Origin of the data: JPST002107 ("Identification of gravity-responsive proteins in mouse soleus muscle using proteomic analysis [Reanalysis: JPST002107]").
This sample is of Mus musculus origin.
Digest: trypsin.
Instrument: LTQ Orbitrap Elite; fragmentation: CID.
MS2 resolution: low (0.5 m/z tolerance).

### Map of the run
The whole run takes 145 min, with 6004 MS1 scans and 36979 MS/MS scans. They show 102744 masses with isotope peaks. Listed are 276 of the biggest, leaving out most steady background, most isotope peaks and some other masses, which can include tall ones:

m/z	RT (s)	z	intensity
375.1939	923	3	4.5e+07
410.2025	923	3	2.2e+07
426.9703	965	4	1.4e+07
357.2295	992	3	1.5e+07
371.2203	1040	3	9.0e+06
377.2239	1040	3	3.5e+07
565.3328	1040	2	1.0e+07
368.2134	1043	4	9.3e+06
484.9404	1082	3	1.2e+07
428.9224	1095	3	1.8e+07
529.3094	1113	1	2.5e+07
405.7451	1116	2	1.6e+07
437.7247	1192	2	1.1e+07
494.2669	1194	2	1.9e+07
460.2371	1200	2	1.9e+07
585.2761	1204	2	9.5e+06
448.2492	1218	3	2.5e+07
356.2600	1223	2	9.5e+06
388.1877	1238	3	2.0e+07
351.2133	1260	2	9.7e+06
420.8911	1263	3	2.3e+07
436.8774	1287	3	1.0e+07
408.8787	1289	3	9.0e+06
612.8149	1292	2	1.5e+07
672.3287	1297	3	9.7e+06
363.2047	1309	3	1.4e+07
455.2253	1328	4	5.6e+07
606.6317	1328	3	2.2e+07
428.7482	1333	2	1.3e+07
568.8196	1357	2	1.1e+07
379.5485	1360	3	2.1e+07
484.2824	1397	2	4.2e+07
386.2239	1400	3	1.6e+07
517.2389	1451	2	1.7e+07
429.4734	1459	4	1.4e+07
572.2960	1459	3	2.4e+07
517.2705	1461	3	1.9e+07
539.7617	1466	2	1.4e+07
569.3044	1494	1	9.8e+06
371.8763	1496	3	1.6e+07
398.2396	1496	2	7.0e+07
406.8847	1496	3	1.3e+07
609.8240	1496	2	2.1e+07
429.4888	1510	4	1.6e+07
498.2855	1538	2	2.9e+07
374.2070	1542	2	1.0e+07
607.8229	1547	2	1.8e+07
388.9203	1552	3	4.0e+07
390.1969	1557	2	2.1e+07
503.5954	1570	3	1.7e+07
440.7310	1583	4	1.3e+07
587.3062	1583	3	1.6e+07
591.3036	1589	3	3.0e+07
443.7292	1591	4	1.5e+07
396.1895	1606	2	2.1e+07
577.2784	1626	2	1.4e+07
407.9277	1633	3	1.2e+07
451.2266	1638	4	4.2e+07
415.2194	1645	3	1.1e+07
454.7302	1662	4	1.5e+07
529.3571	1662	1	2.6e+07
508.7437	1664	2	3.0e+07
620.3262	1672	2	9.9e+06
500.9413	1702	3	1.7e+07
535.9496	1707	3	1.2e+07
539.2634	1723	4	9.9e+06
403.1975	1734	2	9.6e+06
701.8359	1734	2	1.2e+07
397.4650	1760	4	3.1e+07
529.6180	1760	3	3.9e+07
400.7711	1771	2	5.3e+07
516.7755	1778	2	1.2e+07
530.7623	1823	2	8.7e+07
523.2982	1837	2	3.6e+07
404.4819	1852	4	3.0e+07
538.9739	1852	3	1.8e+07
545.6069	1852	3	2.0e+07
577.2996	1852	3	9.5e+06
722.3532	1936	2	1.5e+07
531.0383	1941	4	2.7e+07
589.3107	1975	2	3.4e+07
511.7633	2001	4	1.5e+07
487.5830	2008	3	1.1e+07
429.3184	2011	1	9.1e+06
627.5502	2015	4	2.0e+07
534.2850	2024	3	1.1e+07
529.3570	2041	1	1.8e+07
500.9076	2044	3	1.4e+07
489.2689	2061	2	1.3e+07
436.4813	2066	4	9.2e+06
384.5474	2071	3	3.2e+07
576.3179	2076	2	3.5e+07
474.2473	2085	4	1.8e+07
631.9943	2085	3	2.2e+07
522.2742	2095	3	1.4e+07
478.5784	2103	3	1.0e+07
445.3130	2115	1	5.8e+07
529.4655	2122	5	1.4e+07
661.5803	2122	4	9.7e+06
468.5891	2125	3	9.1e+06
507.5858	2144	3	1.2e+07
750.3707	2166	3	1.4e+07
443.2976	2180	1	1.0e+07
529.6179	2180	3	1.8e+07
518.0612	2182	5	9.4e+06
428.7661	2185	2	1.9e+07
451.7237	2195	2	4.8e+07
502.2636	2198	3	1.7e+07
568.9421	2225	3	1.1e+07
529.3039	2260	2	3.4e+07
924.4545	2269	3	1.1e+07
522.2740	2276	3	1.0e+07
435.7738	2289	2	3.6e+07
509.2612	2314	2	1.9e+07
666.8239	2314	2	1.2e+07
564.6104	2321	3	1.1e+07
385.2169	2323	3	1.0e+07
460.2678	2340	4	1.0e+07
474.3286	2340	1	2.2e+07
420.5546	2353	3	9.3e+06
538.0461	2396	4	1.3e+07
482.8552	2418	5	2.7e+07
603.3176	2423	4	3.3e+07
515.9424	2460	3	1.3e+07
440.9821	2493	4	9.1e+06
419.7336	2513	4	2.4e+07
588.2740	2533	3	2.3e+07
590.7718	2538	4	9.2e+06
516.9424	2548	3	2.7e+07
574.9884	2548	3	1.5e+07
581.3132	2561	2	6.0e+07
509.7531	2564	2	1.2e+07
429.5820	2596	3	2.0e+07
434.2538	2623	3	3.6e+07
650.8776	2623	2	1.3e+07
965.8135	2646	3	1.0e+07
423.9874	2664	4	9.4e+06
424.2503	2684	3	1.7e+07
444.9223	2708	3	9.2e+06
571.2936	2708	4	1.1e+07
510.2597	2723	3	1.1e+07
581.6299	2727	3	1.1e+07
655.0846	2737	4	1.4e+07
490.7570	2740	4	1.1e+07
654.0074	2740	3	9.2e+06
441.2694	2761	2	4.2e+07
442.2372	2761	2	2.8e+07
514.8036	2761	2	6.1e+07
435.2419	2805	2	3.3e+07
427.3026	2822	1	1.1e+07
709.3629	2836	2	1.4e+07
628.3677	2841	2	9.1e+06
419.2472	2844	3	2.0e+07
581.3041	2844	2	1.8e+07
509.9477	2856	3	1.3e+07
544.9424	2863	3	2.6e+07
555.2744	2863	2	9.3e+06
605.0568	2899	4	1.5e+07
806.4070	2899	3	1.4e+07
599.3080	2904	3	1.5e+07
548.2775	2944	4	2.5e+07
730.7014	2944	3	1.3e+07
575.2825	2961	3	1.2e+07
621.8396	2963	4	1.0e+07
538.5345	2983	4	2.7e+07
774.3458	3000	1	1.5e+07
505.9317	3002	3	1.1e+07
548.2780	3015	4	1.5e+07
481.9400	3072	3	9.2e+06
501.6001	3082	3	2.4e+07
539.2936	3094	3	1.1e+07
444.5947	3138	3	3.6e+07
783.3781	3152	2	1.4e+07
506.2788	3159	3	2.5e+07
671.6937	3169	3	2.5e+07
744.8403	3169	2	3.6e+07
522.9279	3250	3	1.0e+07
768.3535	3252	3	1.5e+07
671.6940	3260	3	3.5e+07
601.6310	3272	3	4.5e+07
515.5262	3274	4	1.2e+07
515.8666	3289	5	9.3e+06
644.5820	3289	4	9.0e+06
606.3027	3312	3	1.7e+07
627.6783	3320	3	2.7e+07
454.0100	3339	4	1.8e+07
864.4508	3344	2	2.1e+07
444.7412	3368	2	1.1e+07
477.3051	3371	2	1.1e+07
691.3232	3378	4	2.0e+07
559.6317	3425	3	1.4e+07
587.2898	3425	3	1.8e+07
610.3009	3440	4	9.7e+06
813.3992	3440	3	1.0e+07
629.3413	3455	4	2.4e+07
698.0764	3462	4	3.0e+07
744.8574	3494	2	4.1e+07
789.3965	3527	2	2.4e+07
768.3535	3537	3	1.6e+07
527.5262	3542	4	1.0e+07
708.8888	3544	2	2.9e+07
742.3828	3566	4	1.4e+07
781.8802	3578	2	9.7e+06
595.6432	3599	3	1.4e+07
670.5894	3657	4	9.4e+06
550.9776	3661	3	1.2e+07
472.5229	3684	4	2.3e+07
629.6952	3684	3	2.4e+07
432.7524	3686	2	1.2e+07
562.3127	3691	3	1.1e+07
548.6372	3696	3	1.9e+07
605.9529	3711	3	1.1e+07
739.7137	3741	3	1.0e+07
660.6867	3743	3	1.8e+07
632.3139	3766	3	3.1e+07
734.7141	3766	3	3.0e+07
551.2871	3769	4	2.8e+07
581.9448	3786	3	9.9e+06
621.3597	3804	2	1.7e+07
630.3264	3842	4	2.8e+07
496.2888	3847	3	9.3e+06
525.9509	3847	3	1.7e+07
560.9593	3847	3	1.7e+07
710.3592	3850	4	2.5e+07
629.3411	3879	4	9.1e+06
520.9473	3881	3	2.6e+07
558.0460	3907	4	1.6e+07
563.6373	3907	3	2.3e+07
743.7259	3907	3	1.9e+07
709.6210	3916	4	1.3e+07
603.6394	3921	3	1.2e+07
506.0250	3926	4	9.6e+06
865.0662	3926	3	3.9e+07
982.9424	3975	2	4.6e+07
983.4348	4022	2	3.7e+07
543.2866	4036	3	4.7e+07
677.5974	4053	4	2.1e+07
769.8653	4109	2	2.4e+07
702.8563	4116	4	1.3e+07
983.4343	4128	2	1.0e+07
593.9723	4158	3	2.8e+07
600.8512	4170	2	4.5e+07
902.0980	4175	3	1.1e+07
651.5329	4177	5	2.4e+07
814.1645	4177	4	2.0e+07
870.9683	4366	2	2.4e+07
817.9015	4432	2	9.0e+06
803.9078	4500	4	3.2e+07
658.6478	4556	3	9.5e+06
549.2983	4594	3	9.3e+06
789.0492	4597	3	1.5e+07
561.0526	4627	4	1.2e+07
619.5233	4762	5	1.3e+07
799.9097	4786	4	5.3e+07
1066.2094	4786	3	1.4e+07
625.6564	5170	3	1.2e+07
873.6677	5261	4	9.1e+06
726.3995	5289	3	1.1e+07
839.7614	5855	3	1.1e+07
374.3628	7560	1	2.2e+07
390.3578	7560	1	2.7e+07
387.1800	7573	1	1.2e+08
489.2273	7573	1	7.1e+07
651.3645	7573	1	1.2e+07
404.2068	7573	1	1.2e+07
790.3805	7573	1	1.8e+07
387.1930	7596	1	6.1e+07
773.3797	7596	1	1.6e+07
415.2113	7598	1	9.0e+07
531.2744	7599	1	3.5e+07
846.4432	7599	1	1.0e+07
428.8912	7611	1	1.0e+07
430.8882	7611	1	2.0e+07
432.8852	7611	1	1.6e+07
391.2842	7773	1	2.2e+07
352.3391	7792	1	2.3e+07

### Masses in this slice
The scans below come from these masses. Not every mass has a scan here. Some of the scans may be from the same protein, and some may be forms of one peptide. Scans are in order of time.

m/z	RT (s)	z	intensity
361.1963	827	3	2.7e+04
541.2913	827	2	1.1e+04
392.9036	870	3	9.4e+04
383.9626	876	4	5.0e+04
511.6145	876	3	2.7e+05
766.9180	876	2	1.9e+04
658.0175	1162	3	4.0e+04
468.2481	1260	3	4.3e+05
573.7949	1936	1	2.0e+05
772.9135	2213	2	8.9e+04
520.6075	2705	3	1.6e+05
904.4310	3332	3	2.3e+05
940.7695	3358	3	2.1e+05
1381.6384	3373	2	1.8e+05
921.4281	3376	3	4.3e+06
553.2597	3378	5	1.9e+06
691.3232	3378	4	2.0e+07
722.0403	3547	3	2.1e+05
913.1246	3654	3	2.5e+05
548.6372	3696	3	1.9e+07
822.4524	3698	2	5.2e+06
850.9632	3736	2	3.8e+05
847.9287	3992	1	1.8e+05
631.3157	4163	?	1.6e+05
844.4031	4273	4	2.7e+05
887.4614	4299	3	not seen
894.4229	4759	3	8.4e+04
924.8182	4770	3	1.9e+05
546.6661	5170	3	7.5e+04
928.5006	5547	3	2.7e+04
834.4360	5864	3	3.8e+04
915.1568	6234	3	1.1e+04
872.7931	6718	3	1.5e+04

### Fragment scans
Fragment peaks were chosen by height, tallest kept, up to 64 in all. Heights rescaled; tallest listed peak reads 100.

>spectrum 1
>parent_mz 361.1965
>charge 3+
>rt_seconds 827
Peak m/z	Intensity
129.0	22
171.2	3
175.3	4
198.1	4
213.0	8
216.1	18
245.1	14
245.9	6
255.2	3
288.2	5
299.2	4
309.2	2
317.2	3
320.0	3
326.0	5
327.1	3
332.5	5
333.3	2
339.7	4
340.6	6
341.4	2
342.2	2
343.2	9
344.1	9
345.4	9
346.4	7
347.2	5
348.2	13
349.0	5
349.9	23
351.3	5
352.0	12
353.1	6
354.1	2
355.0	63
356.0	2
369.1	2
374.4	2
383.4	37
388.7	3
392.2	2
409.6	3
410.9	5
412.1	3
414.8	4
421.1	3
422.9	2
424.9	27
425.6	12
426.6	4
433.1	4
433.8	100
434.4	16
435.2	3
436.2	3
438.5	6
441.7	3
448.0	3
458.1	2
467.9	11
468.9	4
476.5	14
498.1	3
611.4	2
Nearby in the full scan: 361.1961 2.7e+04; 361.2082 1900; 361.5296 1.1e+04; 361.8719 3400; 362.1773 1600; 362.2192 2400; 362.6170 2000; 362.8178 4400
Interpretation: SKTGPGEHLR - 0.99
Assigned peaks:
  288.2 y2
  213.0 y3 2+
  611.4 y5
  355.0 y6 2+
  383.4 y7 2+
  433.8 y8 2+
  216.1 b2
  317.2 b3

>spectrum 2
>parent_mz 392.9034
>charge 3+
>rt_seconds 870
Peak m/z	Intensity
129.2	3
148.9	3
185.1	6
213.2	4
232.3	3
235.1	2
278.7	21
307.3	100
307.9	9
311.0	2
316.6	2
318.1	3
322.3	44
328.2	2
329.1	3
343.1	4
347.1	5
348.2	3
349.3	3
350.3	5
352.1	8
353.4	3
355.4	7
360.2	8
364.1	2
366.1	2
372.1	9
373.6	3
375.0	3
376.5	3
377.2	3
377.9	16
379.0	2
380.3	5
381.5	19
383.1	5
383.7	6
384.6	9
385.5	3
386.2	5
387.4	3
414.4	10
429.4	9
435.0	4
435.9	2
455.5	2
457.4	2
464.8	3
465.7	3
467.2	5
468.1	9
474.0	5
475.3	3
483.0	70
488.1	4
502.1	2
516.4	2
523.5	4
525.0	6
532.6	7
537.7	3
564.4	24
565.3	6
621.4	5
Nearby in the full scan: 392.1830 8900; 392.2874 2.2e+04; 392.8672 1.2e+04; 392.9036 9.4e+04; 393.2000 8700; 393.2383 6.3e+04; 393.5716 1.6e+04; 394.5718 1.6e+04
Interpretation: LVHVDK(+57.02)RPR - 0.30; else LVHVD(+57.02)KRPR - 0.10; else anything else - 0.60
Assigned peaks under the best match:
  307.3 y4 2+
  414.4 y6 2+
  483.0 y7 2+
  213.2 b2
  350.3 b3
  564.4 b5
  322.3 a3 or y7 3+
  565.3 b5 isotope

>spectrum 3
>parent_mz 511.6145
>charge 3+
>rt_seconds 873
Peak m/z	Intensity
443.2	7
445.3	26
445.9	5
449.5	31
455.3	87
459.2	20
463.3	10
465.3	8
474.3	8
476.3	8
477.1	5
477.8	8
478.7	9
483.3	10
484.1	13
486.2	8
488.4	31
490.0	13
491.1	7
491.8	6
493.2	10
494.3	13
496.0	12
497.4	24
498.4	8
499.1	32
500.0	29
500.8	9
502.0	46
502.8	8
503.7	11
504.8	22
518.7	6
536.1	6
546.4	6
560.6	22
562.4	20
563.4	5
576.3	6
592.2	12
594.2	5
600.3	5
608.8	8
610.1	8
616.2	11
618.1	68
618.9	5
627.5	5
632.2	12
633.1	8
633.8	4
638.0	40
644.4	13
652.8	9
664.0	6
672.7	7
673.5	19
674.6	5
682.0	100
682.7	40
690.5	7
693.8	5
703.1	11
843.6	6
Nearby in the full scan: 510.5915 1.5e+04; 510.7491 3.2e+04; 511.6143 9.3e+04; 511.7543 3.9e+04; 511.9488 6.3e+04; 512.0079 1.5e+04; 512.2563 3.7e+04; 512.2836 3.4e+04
Interpretation: AVKDTEAQKVSTQK - 0.99
Assigned peaks:
  463.3 y4
  562.4 y5
  690.5 y6
  560.6 y10 2+
  618.1 y11 2+
  682.0 y12 2+
  455.3 y12 3+
  644.4 b6
  486.2 b9 2+
  445.3 y8 2+ or y4-H2O
  563.4 y5 isotope

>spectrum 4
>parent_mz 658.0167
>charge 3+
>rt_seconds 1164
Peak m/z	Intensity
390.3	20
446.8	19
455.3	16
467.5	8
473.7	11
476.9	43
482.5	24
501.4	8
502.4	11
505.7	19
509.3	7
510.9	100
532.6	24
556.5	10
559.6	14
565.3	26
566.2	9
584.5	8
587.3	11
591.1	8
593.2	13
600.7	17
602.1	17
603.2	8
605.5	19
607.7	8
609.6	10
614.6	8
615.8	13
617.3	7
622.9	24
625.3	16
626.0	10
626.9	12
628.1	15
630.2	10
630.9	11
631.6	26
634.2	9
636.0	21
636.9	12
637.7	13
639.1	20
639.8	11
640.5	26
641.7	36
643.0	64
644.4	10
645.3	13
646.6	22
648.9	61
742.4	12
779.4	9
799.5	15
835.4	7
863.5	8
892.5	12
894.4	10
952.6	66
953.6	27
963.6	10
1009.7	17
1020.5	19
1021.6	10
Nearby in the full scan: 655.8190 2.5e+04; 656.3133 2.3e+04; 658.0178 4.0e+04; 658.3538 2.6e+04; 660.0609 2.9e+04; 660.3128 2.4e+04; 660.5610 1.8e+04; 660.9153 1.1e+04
Interpretation: K(+57.02)GQHAAEIQPLAQSHATK - 0.15; else KGQHAAE(+57.02)IQPLAQSHATK - 0.10; else KGQH(+57.02)AAEIQPLAQSHATK - 0.10; else anything else - 0.65
Assigned peaks under the best match:
  742.4 y7
  952.6 y9
  476.9 y9 2+
  779.4 b7
  390.3 b7 2+
  892.5 b8
  446.8 b8 2+
  1020.5 b9
  510.9 b9 2+
  559.6 b10 2+
  615.8 b11 2+
  607.7 b11-NH3 2+
  953.6 y9 isotope
  1021.6 b9 isotope

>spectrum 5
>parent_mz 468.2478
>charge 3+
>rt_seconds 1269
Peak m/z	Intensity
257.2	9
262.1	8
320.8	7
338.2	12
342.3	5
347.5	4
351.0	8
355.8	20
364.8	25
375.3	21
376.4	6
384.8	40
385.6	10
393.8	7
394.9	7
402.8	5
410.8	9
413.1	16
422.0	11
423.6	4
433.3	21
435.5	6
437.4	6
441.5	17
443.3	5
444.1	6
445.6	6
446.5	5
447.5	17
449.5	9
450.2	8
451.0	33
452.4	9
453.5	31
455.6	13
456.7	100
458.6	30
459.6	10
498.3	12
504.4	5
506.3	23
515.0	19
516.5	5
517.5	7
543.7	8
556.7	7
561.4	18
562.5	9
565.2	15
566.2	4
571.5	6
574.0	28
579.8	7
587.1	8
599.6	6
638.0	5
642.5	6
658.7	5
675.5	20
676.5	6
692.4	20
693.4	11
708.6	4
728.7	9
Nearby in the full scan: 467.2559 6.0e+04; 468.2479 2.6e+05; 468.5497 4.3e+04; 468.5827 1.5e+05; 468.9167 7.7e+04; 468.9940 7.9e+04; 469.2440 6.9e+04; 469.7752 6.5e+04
Interpretation: (+57.02)-AKLQTENGELSR - 0.40; else AK(+57.02)LQTENGELSR - 0.40; else anything else - 0.20
Assigned peaks under the best match:
  262.1 y2
  375.3 y3
  504.4 y4
  561.4 y5
  675.5 y6
  338.2 y6 2+
  402.8 y7 2+
  453.5 y8 2+
  517.5 y9 2+
  574.0 y10 2+
  638.0 y11 2+
  257.2 b2
  498.3 b4
  364.8 b6 2+
  422.0 b7 2+
  450.2 b8 2+
  515.0 b9 2+
  342.3 a3
  376.4 y3 isotope
  562.5 y5 isotope
  676.5 y6 isotope

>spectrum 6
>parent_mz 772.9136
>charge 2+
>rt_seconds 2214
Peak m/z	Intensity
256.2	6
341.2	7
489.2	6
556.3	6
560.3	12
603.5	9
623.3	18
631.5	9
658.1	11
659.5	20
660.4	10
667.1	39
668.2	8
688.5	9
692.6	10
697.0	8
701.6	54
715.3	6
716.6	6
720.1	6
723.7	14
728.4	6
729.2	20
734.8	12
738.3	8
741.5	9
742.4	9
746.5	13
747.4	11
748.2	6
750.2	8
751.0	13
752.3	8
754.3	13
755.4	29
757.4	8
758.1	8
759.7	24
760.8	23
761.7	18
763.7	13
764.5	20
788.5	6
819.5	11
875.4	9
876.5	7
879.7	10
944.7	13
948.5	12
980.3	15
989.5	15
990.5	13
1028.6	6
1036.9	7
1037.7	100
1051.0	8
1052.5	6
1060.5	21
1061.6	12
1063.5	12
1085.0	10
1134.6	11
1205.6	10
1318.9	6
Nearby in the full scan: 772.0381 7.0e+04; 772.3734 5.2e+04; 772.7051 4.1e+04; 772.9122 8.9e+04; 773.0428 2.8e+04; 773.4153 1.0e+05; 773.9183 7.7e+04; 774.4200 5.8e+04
Interpretation: unknown

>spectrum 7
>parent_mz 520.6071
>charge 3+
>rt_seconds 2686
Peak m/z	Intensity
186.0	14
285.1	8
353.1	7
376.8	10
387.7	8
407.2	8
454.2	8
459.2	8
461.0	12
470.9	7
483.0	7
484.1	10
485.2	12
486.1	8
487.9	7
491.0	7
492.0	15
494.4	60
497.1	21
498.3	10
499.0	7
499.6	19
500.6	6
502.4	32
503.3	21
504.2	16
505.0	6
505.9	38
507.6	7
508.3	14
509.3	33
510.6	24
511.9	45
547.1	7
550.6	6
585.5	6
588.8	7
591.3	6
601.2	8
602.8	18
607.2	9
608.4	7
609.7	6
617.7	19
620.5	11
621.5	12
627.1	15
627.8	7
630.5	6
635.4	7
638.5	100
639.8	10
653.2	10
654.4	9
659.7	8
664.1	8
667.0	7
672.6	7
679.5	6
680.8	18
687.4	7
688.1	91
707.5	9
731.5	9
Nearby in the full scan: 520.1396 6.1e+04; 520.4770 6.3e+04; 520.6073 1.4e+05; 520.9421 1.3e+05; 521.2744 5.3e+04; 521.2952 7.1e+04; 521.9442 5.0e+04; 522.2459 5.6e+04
Interpretation: ANVAK(+57.02)PGLVDDFEK - 0.45; else anything else - 0.55
Assigned peaks:
  653.2 y5
  376.8 y6 2+
  510.6 y9 2+
  602.8 y10 2+
  638.5 y11 2+
  688.1 y12 2+
  497.1 y13 3+
  186.0 b2
  285.1 b3
  454.2 b9 2+
  511.9 b10 2+
  707.5 b13 2+

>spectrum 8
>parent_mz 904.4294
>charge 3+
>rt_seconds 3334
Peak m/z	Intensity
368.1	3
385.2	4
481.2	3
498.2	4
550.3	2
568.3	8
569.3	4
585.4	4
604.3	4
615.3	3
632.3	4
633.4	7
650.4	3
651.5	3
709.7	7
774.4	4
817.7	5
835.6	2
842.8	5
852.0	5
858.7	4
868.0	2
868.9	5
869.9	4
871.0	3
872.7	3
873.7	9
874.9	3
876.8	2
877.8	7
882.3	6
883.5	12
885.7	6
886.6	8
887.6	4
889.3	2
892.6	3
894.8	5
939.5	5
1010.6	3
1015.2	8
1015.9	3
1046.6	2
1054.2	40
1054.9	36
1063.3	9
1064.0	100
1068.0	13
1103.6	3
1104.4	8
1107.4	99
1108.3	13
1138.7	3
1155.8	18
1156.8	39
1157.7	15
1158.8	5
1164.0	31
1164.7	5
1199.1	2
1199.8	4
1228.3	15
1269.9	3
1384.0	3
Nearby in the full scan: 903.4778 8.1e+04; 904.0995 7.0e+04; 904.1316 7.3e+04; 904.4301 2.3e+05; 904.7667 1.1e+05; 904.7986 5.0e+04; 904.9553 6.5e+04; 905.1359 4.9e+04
Interpretation: no confident match

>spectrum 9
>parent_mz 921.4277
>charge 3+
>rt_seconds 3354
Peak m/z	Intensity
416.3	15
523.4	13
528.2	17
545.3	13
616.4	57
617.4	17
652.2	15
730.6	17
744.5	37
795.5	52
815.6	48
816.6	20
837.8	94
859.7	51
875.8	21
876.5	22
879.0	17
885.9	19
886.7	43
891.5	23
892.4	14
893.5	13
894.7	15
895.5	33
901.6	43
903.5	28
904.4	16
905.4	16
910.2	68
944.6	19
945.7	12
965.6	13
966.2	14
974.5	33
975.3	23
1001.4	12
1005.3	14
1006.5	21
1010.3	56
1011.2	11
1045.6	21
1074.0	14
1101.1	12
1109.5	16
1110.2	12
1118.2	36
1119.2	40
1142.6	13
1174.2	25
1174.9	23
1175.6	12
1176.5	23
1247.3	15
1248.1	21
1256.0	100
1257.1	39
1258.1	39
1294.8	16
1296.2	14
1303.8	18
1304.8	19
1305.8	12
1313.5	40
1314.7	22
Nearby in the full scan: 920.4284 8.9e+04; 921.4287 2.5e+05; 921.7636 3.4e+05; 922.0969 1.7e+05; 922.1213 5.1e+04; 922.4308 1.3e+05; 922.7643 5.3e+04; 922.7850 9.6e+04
Interpretation: HDC(+57.02)DLLREQYEEETEAKAELQR - 0.99
Assigned peaks:
  416.3 y3
  545.3 y4
  616.4 y5
  744.5 y6
  815.6 y7
  944.6 y8
  1045.6 y9
  523.4 y9 2+
  1303.8 y11
  1005.3 y16 2+
  1118.2 y18 2+
  1256.0 y20 2+
  837.8 y20 3+
  1313.5 y21 2+
  528.2 b4
  730.6 b11 2+
  859.7 b13 2+
  910.2 b14 2+
  974.5 b15 2+
  1010.3 b16 2+
  1074.0 b17 2+
  1174.2 b19 2+
  1294.8 b21 2+
  965.6 b15-H2O 2+
  617.4 y5 isotope
  816.6 y7 isotope
  945.7 y8 isotope

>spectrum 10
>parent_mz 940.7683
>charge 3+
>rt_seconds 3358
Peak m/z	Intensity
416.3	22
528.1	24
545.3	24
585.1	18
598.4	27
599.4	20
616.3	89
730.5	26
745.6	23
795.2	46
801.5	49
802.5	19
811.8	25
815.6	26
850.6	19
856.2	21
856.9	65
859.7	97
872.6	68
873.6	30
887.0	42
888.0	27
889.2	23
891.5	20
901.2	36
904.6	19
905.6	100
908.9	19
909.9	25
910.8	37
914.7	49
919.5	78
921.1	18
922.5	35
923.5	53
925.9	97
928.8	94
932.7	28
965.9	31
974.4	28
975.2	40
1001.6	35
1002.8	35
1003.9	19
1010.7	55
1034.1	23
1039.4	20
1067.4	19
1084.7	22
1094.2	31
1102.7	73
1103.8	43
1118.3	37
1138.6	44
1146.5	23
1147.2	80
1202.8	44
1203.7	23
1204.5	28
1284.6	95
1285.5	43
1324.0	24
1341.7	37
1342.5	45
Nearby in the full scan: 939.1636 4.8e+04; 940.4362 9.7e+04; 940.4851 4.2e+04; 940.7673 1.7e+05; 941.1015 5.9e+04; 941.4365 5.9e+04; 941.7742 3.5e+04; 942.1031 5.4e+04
Compared with scan 9, the neutral mass is about 58.02 Da heavier. The peaks in common include scan 9's b4, b11 2+, b13 2+, b14 2+, b15 2+, y3, y4 and y5. Moved by the same mass, divided by the ion's charge: that scan's b19 2+ to 1202.8, b21 2+ to 1324.0, y8 to 1002.8, y16 2+ to 1034.1, y18 2+ to 1147.2.
Interpretation: HDC(+57.02)DLLREQYEEETEAK(+58.01)AELQR - 0.75; else anything else - 0.25
Assigned peaks:
  416.3 y3
  545.3 y4
  616.3 y5
  1002.8 y8
  891.5 y14 2+
  1034.1 y16 2+
  1147.2 y18 2+
  1204.5 y19 2+
  1284.6 y20 2+
  856.9 y20 3+
  1342.5 y21 2+
  528.1 b4
  1039.4 b8
  730.5 b11 2+
  795.2 b12 2+
  859.7 b13 2+
  909.9 b14 2+
  974.4 b15 2+
  1138.6 b18 2+
  1202.8 b19 2+
  1324.0 b21 2+
  598.4 y5-H2O
  850.6 b13-H2O 2+
  1003.9 y8 isotope

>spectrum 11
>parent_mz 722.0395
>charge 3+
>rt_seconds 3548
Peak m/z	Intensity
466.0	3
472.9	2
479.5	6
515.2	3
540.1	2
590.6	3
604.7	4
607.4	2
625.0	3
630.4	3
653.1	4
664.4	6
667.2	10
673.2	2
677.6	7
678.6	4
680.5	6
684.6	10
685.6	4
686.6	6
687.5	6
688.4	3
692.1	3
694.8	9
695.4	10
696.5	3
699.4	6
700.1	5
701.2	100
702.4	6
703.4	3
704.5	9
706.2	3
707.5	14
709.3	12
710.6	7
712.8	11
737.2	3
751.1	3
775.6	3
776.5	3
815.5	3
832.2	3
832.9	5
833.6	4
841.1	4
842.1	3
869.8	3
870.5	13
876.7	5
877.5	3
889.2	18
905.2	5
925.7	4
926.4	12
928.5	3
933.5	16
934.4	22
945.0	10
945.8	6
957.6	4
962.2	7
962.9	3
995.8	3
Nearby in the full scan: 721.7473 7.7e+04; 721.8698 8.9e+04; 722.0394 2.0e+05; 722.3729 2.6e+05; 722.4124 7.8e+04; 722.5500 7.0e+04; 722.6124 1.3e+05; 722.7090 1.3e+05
Interpretation: (+57.02)-LKNAYEESLEHLETFKR - 0.20; else LK(+57.02)NAYEESLEHLETFKR - 0.15; else anything else - 0.65
Assigned peaks under the best match:
  680.5 y5
  694.8 y11 2+
  933.5 y15 2+

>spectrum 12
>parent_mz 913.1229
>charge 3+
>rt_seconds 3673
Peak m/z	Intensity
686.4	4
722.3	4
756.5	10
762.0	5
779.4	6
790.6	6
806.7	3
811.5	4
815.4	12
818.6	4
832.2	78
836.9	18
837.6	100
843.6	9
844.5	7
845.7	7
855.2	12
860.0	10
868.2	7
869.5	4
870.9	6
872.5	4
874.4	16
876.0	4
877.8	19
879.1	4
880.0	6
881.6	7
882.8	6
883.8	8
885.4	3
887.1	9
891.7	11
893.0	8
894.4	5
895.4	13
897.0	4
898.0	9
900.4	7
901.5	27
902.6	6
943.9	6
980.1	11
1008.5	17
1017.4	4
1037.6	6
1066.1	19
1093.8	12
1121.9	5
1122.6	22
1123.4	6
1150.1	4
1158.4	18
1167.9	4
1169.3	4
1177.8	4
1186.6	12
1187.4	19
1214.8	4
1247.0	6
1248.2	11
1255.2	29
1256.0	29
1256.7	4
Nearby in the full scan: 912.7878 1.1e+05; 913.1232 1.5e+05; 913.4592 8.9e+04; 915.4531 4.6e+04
Interpretation: VQHELDEAEERADIAESQVNK(+58.01)LR - 0.65; else anything else - 0.35
Assigned peaks:
  815.4 y6
  779.4 y13 2+
  1008.5 y17 2+
  1066.1 y18 2+
  1122.6 y19 2+
  1187.4 y20 2+
  837.6 y21 3+
  722.3 b6
  762.0 b13 2+
  855.2 b22 3+

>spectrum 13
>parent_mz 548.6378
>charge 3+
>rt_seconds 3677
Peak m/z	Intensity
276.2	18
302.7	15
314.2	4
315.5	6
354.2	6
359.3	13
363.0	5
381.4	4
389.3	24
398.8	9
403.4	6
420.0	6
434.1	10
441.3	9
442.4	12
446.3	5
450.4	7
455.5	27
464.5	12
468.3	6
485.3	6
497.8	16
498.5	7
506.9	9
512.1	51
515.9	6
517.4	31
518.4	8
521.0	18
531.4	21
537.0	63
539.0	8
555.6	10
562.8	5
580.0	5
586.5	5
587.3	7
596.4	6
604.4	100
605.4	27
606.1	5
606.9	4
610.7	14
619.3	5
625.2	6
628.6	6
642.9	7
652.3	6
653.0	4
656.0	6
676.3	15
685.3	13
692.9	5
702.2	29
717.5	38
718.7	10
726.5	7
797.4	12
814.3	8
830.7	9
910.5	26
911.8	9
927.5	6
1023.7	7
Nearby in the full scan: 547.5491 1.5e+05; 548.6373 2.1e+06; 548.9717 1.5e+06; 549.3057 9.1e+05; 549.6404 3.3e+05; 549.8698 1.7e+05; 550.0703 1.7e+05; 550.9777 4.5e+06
Interpretation: QLDEKEALISQLTR - 0.99
Assigned peaks:
  276.2 y2
  389.3 y3
  517.4 y4
  604.4 y5
  302.7 y5 2+
  717.5 y6
  359.3 y6 2+
  830.7 y7
  515.9 y9 2+
  580.0 y10 2+
  702.2 y12 2+
  927.5 b8
  464.5 b8 2+
  521.0 b9 2+
  628.6 b11 2+
  685.3 b12 2+
  442.4 y8-H2O 2+
  506.9 y9-H2O 2+
  468.3 b4-H2O
  596.4 b5-H2O
  797.4 b7-NH3
  398.8 b7-H2O 2+
  910.5 b8-NH3
  455.5 b8-H2O 2+
  512.1 b9-H2O 2+
  555.6 b10-H2O 2+
  518.4 y4 isotope
  605.4 y5 isotope
  718.7 y6 isotope

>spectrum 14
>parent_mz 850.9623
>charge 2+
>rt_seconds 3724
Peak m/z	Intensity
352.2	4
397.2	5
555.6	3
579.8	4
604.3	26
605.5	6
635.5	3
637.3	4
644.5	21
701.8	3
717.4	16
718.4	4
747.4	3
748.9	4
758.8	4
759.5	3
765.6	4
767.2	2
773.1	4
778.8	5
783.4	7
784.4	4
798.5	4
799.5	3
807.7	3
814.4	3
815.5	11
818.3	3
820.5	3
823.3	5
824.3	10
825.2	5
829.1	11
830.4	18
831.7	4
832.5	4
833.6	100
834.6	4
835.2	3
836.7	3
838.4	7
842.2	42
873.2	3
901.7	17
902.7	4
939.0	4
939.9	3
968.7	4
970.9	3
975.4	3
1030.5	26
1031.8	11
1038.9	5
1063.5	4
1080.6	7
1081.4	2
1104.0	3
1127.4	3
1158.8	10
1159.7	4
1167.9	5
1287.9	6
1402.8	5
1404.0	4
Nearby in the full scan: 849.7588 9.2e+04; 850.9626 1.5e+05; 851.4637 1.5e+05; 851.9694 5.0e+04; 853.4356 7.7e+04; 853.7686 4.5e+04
Relative to scan 13, this peptide measures about 57.02 Da heavier. Shared peaks include that scan's y5, y6 and y7.
Interpretation: (+57.02)-QLDEKEALISQLTR - 0.80; else anything else - 0.20
Assigned peaks:
  604.3 y5
  717.4 y6
  830.4 y7
  901.7 y8
  1030.5 y9
  1158.8 y10
  1287.9 y11
  644.5 y11 2+
  1402.8 y12
  397.2 b3-NH3
  783.4 b6-NH3
  1080.6 b9-NH3
  842.2 prec-H2O 2+
  605.5 y5 isotope
  718.4 y6 isotope
  784.4 b6-NH3 isotope
  902.7 y8 isotope
  1081.4 b9-NH3 isotope
  1159.7 y10 isotope
  1404.0 y12 isotope

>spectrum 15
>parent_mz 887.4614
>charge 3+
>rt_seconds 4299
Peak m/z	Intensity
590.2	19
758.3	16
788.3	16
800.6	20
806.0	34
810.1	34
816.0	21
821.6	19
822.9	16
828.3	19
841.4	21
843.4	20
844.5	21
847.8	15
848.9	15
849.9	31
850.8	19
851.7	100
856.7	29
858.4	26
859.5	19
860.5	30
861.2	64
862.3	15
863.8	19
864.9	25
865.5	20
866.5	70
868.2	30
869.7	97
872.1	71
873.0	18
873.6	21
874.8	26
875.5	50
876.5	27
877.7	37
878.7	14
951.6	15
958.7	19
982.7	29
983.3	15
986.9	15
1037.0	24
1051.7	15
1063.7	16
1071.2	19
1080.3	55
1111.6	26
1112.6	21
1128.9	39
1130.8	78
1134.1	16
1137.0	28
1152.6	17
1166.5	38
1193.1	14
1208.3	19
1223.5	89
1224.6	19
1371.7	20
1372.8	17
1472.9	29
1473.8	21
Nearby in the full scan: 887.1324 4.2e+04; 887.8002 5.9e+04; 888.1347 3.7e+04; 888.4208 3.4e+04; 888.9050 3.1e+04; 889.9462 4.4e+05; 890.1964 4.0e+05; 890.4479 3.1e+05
Interpretation: TLNATGEEIIQQSSKTDVN(+0.98)ILQEK - 0.65; else TLNATGEEIIQQSSKTDVNILQ(+0.98)EK - 0.15; else TLNATGEEIIQQ(+0.98)SSKTDVNILQEK - 0.05; else TLNATGEEIIQ(+0.98)QSSKTDVNILQEK - 0.05
Assigned peaks under the best match:
  844.5 y7
  810.1 y14 2+
  866.5 y15 2+
  1080.3 y19 2+
  1130.8 y20 2+
  1166.5 y21 2+
  1223.5 y22 2+
  1472.9 b14
  851.7 b16 2+
  958.7 b18 2+
  1128.9 b21 2+
  1193.1 b22 2+
  1152.6 b11-H2O
  1063.7 b20-H2O 2+
  1473.8 b14 isotope

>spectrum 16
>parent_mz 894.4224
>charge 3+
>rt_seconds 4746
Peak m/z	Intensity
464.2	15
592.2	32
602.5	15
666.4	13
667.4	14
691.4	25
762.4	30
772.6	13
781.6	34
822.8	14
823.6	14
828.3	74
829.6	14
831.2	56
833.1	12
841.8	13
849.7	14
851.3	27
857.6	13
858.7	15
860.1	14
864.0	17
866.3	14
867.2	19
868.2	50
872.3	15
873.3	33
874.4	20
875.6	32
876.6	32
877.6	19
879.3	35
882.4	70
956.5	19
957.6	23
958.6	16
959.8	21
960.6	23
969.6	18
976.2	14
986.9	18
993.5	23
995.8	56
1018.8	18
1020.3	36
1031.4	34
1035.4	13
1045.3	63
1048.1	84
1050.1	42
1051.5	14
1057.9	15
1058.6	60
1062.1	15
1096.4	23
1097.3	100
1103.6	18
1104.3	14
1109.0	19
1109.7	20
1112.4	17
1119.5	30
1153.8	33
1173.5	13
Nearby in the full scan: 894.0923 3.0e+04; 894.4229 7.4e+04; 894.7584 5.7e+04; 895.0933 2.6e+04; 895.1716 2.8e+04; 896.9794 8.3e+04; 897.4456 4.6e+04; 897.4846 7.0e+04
Interpretation: KK(+58.01)M(+15.99)DADLSQLQTEVEEAVQEC(+57.02)R - 0.35; else K(+58.01)KM(+15.99)DADLSQLQTEVEEAVQEC(+57.02)R - 0.35; else anything else - 0.30
Assigned peaks under the best match:
  464.2 y3
  592.2 y4
  691.4 y5
  762.4 y6
  1020.3 y8
  1119.5 y9
  860.1 y14 2+
  995.8 b17 2+
  1045.3 b18 2+
  1109.7 b19 2+

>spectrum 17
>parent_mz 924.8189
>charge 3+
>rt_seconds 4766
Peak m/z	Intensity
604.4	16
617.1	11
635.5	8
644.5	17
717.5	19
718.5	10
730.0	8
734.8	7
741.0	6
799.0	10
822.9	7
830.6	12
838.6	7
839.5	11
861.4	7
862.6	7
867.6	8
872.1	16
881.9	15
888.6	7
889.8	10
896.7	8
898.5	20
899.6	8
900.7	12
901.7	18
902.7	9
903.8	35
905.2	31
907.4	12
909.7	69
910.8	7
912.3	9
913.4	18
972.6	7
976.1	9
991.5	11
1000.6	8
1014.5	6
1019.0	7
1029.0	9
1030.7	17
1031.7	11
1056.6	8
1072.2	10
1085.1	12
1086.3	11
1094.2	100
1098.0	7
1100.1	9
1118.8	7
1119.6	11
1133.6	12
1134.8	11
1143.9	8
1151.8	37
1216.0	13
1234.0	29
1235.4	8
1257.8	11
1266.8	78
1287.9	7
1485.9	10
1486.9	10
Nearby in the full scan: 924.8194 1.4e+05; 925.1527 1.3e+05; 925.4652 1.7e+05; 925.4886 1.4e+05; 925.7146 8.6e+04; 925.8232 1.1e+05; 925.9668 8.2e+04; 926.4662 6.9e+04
Interpretation: LQTENGELSRQ(+0.98)LDEKEALISQLTR - 0.40; else LQTEN(+0.98)GELSRQLDEKEALISQLTR - 0.10; else LQTENGELSR(+0.98)QLDEKEALISQLTR - 0.10; else anything else - 0.40
Assigned peaks under the best match:
  604.4 y5
  717.5 y6
  830.6 y7
  901.7 y8
  1030.7 y9
  1287.9 y11
  644.5 y11 2+
  822.9 y14 2+
  1094.2 y19 2+
  730.0 y19 3+
  1216.0 y21 2+
  972.6 b9
  1485.9 b13
  872.1 b15 2+
  867.6 b8-H2O
  799.0 b14-H2O 2+
  1119.6 b20-H2O 2+
  1085.1 b19 2+ or y19-H2O 2+
  718.5 y6 isotope
  902.7 y8 isotope
  1031.7 y9 isotope
  1486.9 b13 isotope

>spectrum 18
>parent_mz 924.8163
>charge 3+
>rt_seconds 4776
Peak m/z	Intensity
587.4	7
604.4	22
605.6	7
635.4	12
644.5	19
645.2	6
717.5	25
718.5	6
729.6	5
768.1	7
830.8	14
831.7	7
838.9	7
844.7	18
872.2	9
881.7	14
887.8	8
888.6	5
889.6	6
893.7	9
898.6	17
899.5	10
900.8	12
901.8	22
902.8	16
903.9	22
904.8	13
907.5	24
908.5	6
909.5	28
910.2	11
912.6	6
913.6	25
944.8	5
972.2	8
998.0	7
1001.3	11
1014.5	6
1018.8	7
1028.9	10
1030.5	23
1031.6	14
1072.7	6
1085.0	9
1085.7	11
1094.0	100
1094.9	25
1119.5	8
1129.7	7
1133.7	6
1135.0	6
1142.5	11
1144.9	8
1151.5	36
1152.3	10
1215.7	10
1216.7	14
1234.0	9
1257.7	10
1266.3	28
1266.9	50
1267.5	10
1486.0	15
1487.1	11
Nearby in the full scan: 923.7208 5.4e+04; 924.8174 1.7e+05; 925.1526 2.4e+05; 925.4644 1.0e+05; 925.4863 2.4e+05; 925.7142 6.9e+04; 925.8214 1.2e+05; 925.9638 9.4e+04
Interpretation: LQTEN(+0.98)GELSRQLDEKEALISQLTR - 0.45; else LQTENGELSRQ(+0.98)LDEKEALISQLTR - 0.35; else LQTENGELSR(+0.98)QLDEKEALISQLTR - 0.15
Assigned peaks under the best match:
  604.4 y5
  717.5 y6
  830.8 y7
  901.8 y8
  1030.5 y9
  900.8 y15 2+
  1094.0 y19 2+
  1151.5 y20 2+
  768.1 y20 3+
  1215.7 y21 2+
  1266.3 y22 2+
  587.4 b5
  644.5 b6
  1129.7 b10
  1257.7 b11
  1486.0 b13
  872.2 b15 2+
  972.2 b17 2+
  1028.9 b18 2+
  605.6 y5 isotope
  718.5 y6 isotope
  831.7 y7 isotope
  902.8 y8 isotope
  1031.6 y9 isotope
  1487.1 b13 isotope

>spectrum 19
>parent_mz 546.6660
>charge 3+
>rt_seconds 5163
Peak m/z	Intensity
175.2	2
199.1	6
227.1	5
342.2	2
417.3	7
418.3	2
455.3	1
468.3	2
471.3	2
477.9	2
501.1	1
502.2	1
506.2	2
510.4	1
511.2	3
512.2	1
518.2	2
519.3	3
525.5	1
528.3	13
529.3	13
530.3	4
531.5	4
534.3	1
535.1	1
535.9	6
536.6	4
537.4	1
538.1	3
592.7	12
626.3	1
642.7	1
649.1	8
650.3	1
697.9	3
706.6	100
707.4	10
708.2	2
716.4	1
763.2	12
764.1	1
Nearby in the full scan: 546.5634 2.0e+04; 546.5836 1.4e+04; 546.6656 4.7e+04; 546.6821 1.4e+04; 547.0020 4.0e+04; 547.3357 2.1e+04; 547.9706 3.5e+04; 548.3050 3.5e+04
Interpretation: LLDLLEGLTGQKLPK - 0.99
Assigned peaks:
  535.9 y10 2+
  592.7 y11 2+
  649.1 y12 2+
  706.6 y13 2+
  763.2 y14 2+
  342.2 b3
  468.3 y4-NH3
  199.1 a2

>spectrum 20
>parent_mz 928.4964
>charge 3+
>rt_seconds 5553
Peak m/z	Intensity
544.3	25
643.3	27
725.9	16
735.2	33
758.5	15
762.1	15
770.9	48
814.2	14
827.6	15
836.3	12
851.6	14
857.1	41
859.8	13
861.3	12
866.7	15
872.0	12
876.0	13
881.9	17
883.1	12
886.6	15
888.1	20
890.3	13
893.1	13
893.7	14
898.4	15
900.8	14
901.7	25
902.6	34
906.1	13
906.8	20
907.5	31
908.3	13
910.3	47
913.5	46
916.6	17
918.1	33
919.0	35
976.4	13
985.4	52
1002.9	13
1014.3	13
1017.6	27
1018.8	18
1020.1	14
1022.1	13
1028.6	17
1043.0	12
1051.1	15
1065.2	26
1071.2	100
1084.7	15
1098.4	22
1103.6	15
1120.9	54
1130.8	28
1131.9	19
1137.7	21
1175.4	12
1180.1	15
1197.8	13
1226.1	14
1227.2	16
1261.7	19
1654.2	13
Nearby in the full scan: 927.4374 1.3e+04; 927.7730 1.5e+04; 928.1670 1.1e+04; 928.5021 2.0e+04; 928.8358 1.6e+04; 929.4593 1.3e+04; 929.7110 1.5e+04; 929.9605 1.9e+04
Interpretation: TLQILREN(+0.98)LEEEAIIMKDVPNWK - 0.50; else TLQ(+0.98)ILRENLEEEAIIMKDVPNWK - 0.30; else anything else - 0.20
Assigned peaks under the best match:
  544.3 y4
  643.3 y5
  758.5 y6
  886.6 y7
  1017.6 y8
  1130.8 y9
  851.6 y14 2+
  735.2 b12 2+
  770.9 b13 2+
  827.6 b14 2+
  1071.2 b18 2+
  1120.9 b19 2+
  1226.1 b21 2+
  762.1 b13-H2O 2+
  1131.9 y9 isotope

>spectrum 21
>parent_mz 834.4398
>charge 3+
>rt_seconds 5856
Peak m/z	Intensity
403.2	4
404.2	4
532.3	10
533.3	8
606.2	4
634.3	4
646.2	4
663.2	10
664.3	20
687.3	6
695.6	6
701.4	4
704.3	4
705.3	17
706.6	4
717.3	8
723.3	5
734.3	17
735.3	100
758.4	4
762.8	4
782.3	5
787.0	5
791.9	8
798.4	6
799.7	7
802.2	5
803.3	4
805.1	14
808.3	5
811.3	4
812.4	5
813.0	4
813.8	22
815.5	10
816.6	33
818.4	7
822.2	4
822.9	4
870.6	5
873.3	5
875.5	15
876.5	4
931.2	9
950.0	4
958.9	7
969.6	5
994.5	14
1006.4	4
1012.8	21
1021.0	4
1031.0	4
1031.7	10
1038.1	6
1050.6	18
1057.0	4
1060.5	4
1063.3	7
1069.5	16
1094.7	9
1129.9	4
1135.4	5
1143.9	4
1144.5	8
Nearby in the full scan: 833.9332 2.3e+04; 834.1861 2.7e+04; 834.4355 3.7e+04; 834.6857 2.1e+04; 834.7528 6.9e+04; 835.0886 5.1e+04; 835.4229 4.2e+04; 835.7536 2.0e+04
Interpretation: ELTGLGN(+0.98)ALKNPFGNVGLLMGEAGK - 0.40; else ELTGLGNALKN(+0.98)PFGNVGLLMGEAGK - 0.20; else ELTGLGNALKNPFGN(+0.98)VGLLMGEAGK - 0.20; else anything else - 0.20
Assigned peaks under the best match:
  404.2 y4
  705.3 y7
  818.4 y8
  875.5 y9
  816.6 y16 2+
  994.5 y20 2+
  813.8 b16 2+
  1021.0 b20 2+
  805.1 b16-H2O 2+
  876.5 y9 isotope

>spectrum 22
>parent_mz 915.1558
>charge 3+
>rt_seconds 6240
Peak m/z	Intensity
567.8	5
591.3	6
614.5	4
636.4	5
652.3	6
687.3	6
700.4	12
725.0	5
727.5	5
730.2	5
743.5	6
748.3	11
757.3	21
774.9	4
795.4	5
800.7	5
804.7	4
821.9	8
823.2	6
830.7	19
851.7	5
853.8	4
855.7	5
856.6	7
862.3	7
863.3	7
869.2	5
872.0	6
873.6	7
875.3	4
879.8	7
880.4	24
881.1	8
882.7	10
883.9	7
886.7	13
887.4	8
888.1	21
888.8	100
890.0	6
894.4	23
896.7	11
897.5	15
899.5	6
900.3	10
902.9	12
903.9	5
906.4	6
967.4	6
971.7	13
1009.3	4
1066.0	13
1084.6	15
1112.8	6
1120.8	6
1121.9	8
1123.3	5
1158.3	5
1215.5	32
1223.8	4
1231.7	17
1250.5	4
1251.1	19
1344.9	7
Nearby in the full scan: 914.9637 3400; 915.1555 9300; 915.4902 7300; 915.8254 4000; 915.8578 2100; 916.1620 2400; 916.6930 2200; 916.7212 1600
Interpretation: KAFEEAEKNAPAIIFIDELDAIAPK - 0.99
Assigned peaks:
  614.5 y6
  727.5 y7
  856.6 y8
  971.7 y9
  1084.6 y10
  1231.7 y11
  1344.9 y12
  700.4 b13 2+
  757.3 b14 2+
  830.7 b15 2+
  887.4 b16 2+
  1009.3 b18 2+
  1066.0 b19 2+
  1123.3 b20 2+
  1251.1 b23 2+
  897.5 y17-NH3 2+ or y17-H2O 2+
  1215.5 b22 2+ or b11

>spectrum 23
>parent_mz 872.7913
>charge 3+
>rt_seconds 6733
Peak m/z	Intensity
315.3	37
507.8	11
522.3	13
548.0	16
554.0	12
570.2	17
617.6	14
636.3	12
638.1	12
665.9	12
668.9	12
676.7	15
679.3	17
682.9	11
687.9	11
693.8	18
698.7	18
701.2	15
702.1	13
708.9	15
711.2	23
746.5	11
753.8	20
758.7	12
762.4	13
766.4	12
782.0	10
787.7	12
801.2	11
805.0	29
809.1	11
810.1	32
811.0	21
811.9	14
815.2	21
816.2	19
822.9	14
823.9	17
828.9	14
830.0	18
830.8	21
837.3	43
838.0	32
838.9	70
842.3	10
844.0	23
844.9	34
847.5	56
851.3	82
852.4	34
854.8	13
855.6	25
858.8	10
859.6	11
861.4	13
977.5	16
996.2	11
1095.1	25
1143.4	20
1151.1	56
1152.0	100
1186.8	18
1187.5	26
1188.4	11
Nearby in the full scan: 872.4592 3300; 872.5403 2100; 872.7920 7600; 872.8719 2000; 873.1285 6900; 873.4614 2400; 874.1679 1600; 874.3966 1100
Interpretation: unknown

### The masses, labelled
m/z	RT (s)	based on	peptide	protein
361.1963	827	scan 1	SKTGPGEHLR	Thbs4
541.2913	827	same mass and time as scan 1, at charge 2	SKTGPGEHLR	Thbs4
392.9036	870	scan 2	LVHVDK(+57.02)RPR (only a guess)	Ttn, if the peptide is right
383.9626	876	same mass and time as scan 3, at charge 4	AVKDTEAQKVSTQK	Ttn
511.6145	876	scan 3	AVKDTEAQKVSTQK	Ttn
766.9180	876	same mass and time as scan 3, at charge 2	AVKDTEAQKVSTQK	Ttn
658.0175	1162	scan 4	K(+57.02)GQHAAEIQPLAQSHATK (only a guess)	Mb, if the peptide is right
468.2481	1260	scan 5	(+57.02)-AKLQTENGELSR (site uncertain)	Myh7
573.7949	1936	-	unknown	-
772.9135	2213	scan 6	unknown	-
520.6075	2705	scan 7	ANVAK(+57.02)PGLVDDFEK (only a guess)	Atp5pd, if the peptide is right
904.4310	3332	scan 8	unknown	-
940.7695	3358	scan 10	HDC(+57.02)DLLREQYEEETEAK(+58.01)AELQR (uncertain)	Myh7, if the peptide is right
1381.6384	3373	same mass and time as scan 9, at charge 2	HDC(+57.02)DLLREQYEEETEAKAELQR	Myh7
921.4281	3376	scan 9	HDC(+57.02)DLLREQYEEETEAKAELQR	Myh7
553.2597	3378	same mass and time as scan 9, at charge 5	HDC(+57.02)DLLREQYEEETEAKAELQR	Myh7
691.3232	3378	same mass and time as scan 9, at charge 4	HDC(+57.02)DLLREQYEEETEAKAELQR	Myh7
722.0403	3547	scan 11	(+57.02)-LKNAYEESLEHLETFKR (only a guess)	Myh7 (or a close relative), if the peptide is right
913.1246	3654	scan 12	VQHELDEAEERADIAESQVNK(+58.01)LR (uncertain)	Myh7 (or a close relative), if the peptide is right
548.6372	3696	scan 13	QLDEKEALISQLTR	Myh7
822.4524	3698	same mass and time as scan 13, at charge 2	QLDEKEALISQLTR	Myh7
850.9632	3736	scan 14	(+57.02)-QLDEKEALISQLTR (uncertain)	Myh7, if the peptide is right
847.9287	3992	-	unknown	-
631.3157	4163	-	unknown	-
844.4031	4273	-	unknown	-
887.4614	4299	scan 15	TLNATGEEIIQQSSKTDVN(+0.98)ILQEK (site uncertain)	Dmd
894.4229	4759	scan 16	KK(+58.01)M(+15.99)DADLSQLQTEVEEAVQEC(+57.02)R (only a guess)	Myh7, if the peptide is right
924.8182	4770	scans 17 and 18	LQTEN(+0.98)GELSRQLDEKEALISQLTR (site uncertain)	Myh7
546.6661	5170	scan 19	LLDLLEGLTGQKLPK	Dmd
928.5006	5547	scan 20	TLQILREN(+0.98)LEEEAIIMKDVPNWK (site uncertain)	Ndufa13
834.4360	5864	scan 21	ELTGLGN(+0.98)ALKNPFGNVGLLMGEAGK (only a guess)	Acadvl, if the peptide is right
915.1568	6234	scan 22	KAFEEAEKNAPAIIFIDELDAIAPK	Vcp
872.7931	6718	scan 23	unknown	-

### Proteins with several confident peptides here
- Scans 5, 9, 13 and 18: 4 peptides of Myosin-7 (Myh7, Q91Z83). These scans cover residues 1278-1303 and 1338-1359 of its 1935 residues. Scans 10, 11, 12, 14, 16 and 17 may belong here too.
- Scans 15 and 19: 2 peptides of Dystrophin (Dmd, P11531). These scans cover residues 50-64 and 2163-2186 of its 3678 residues.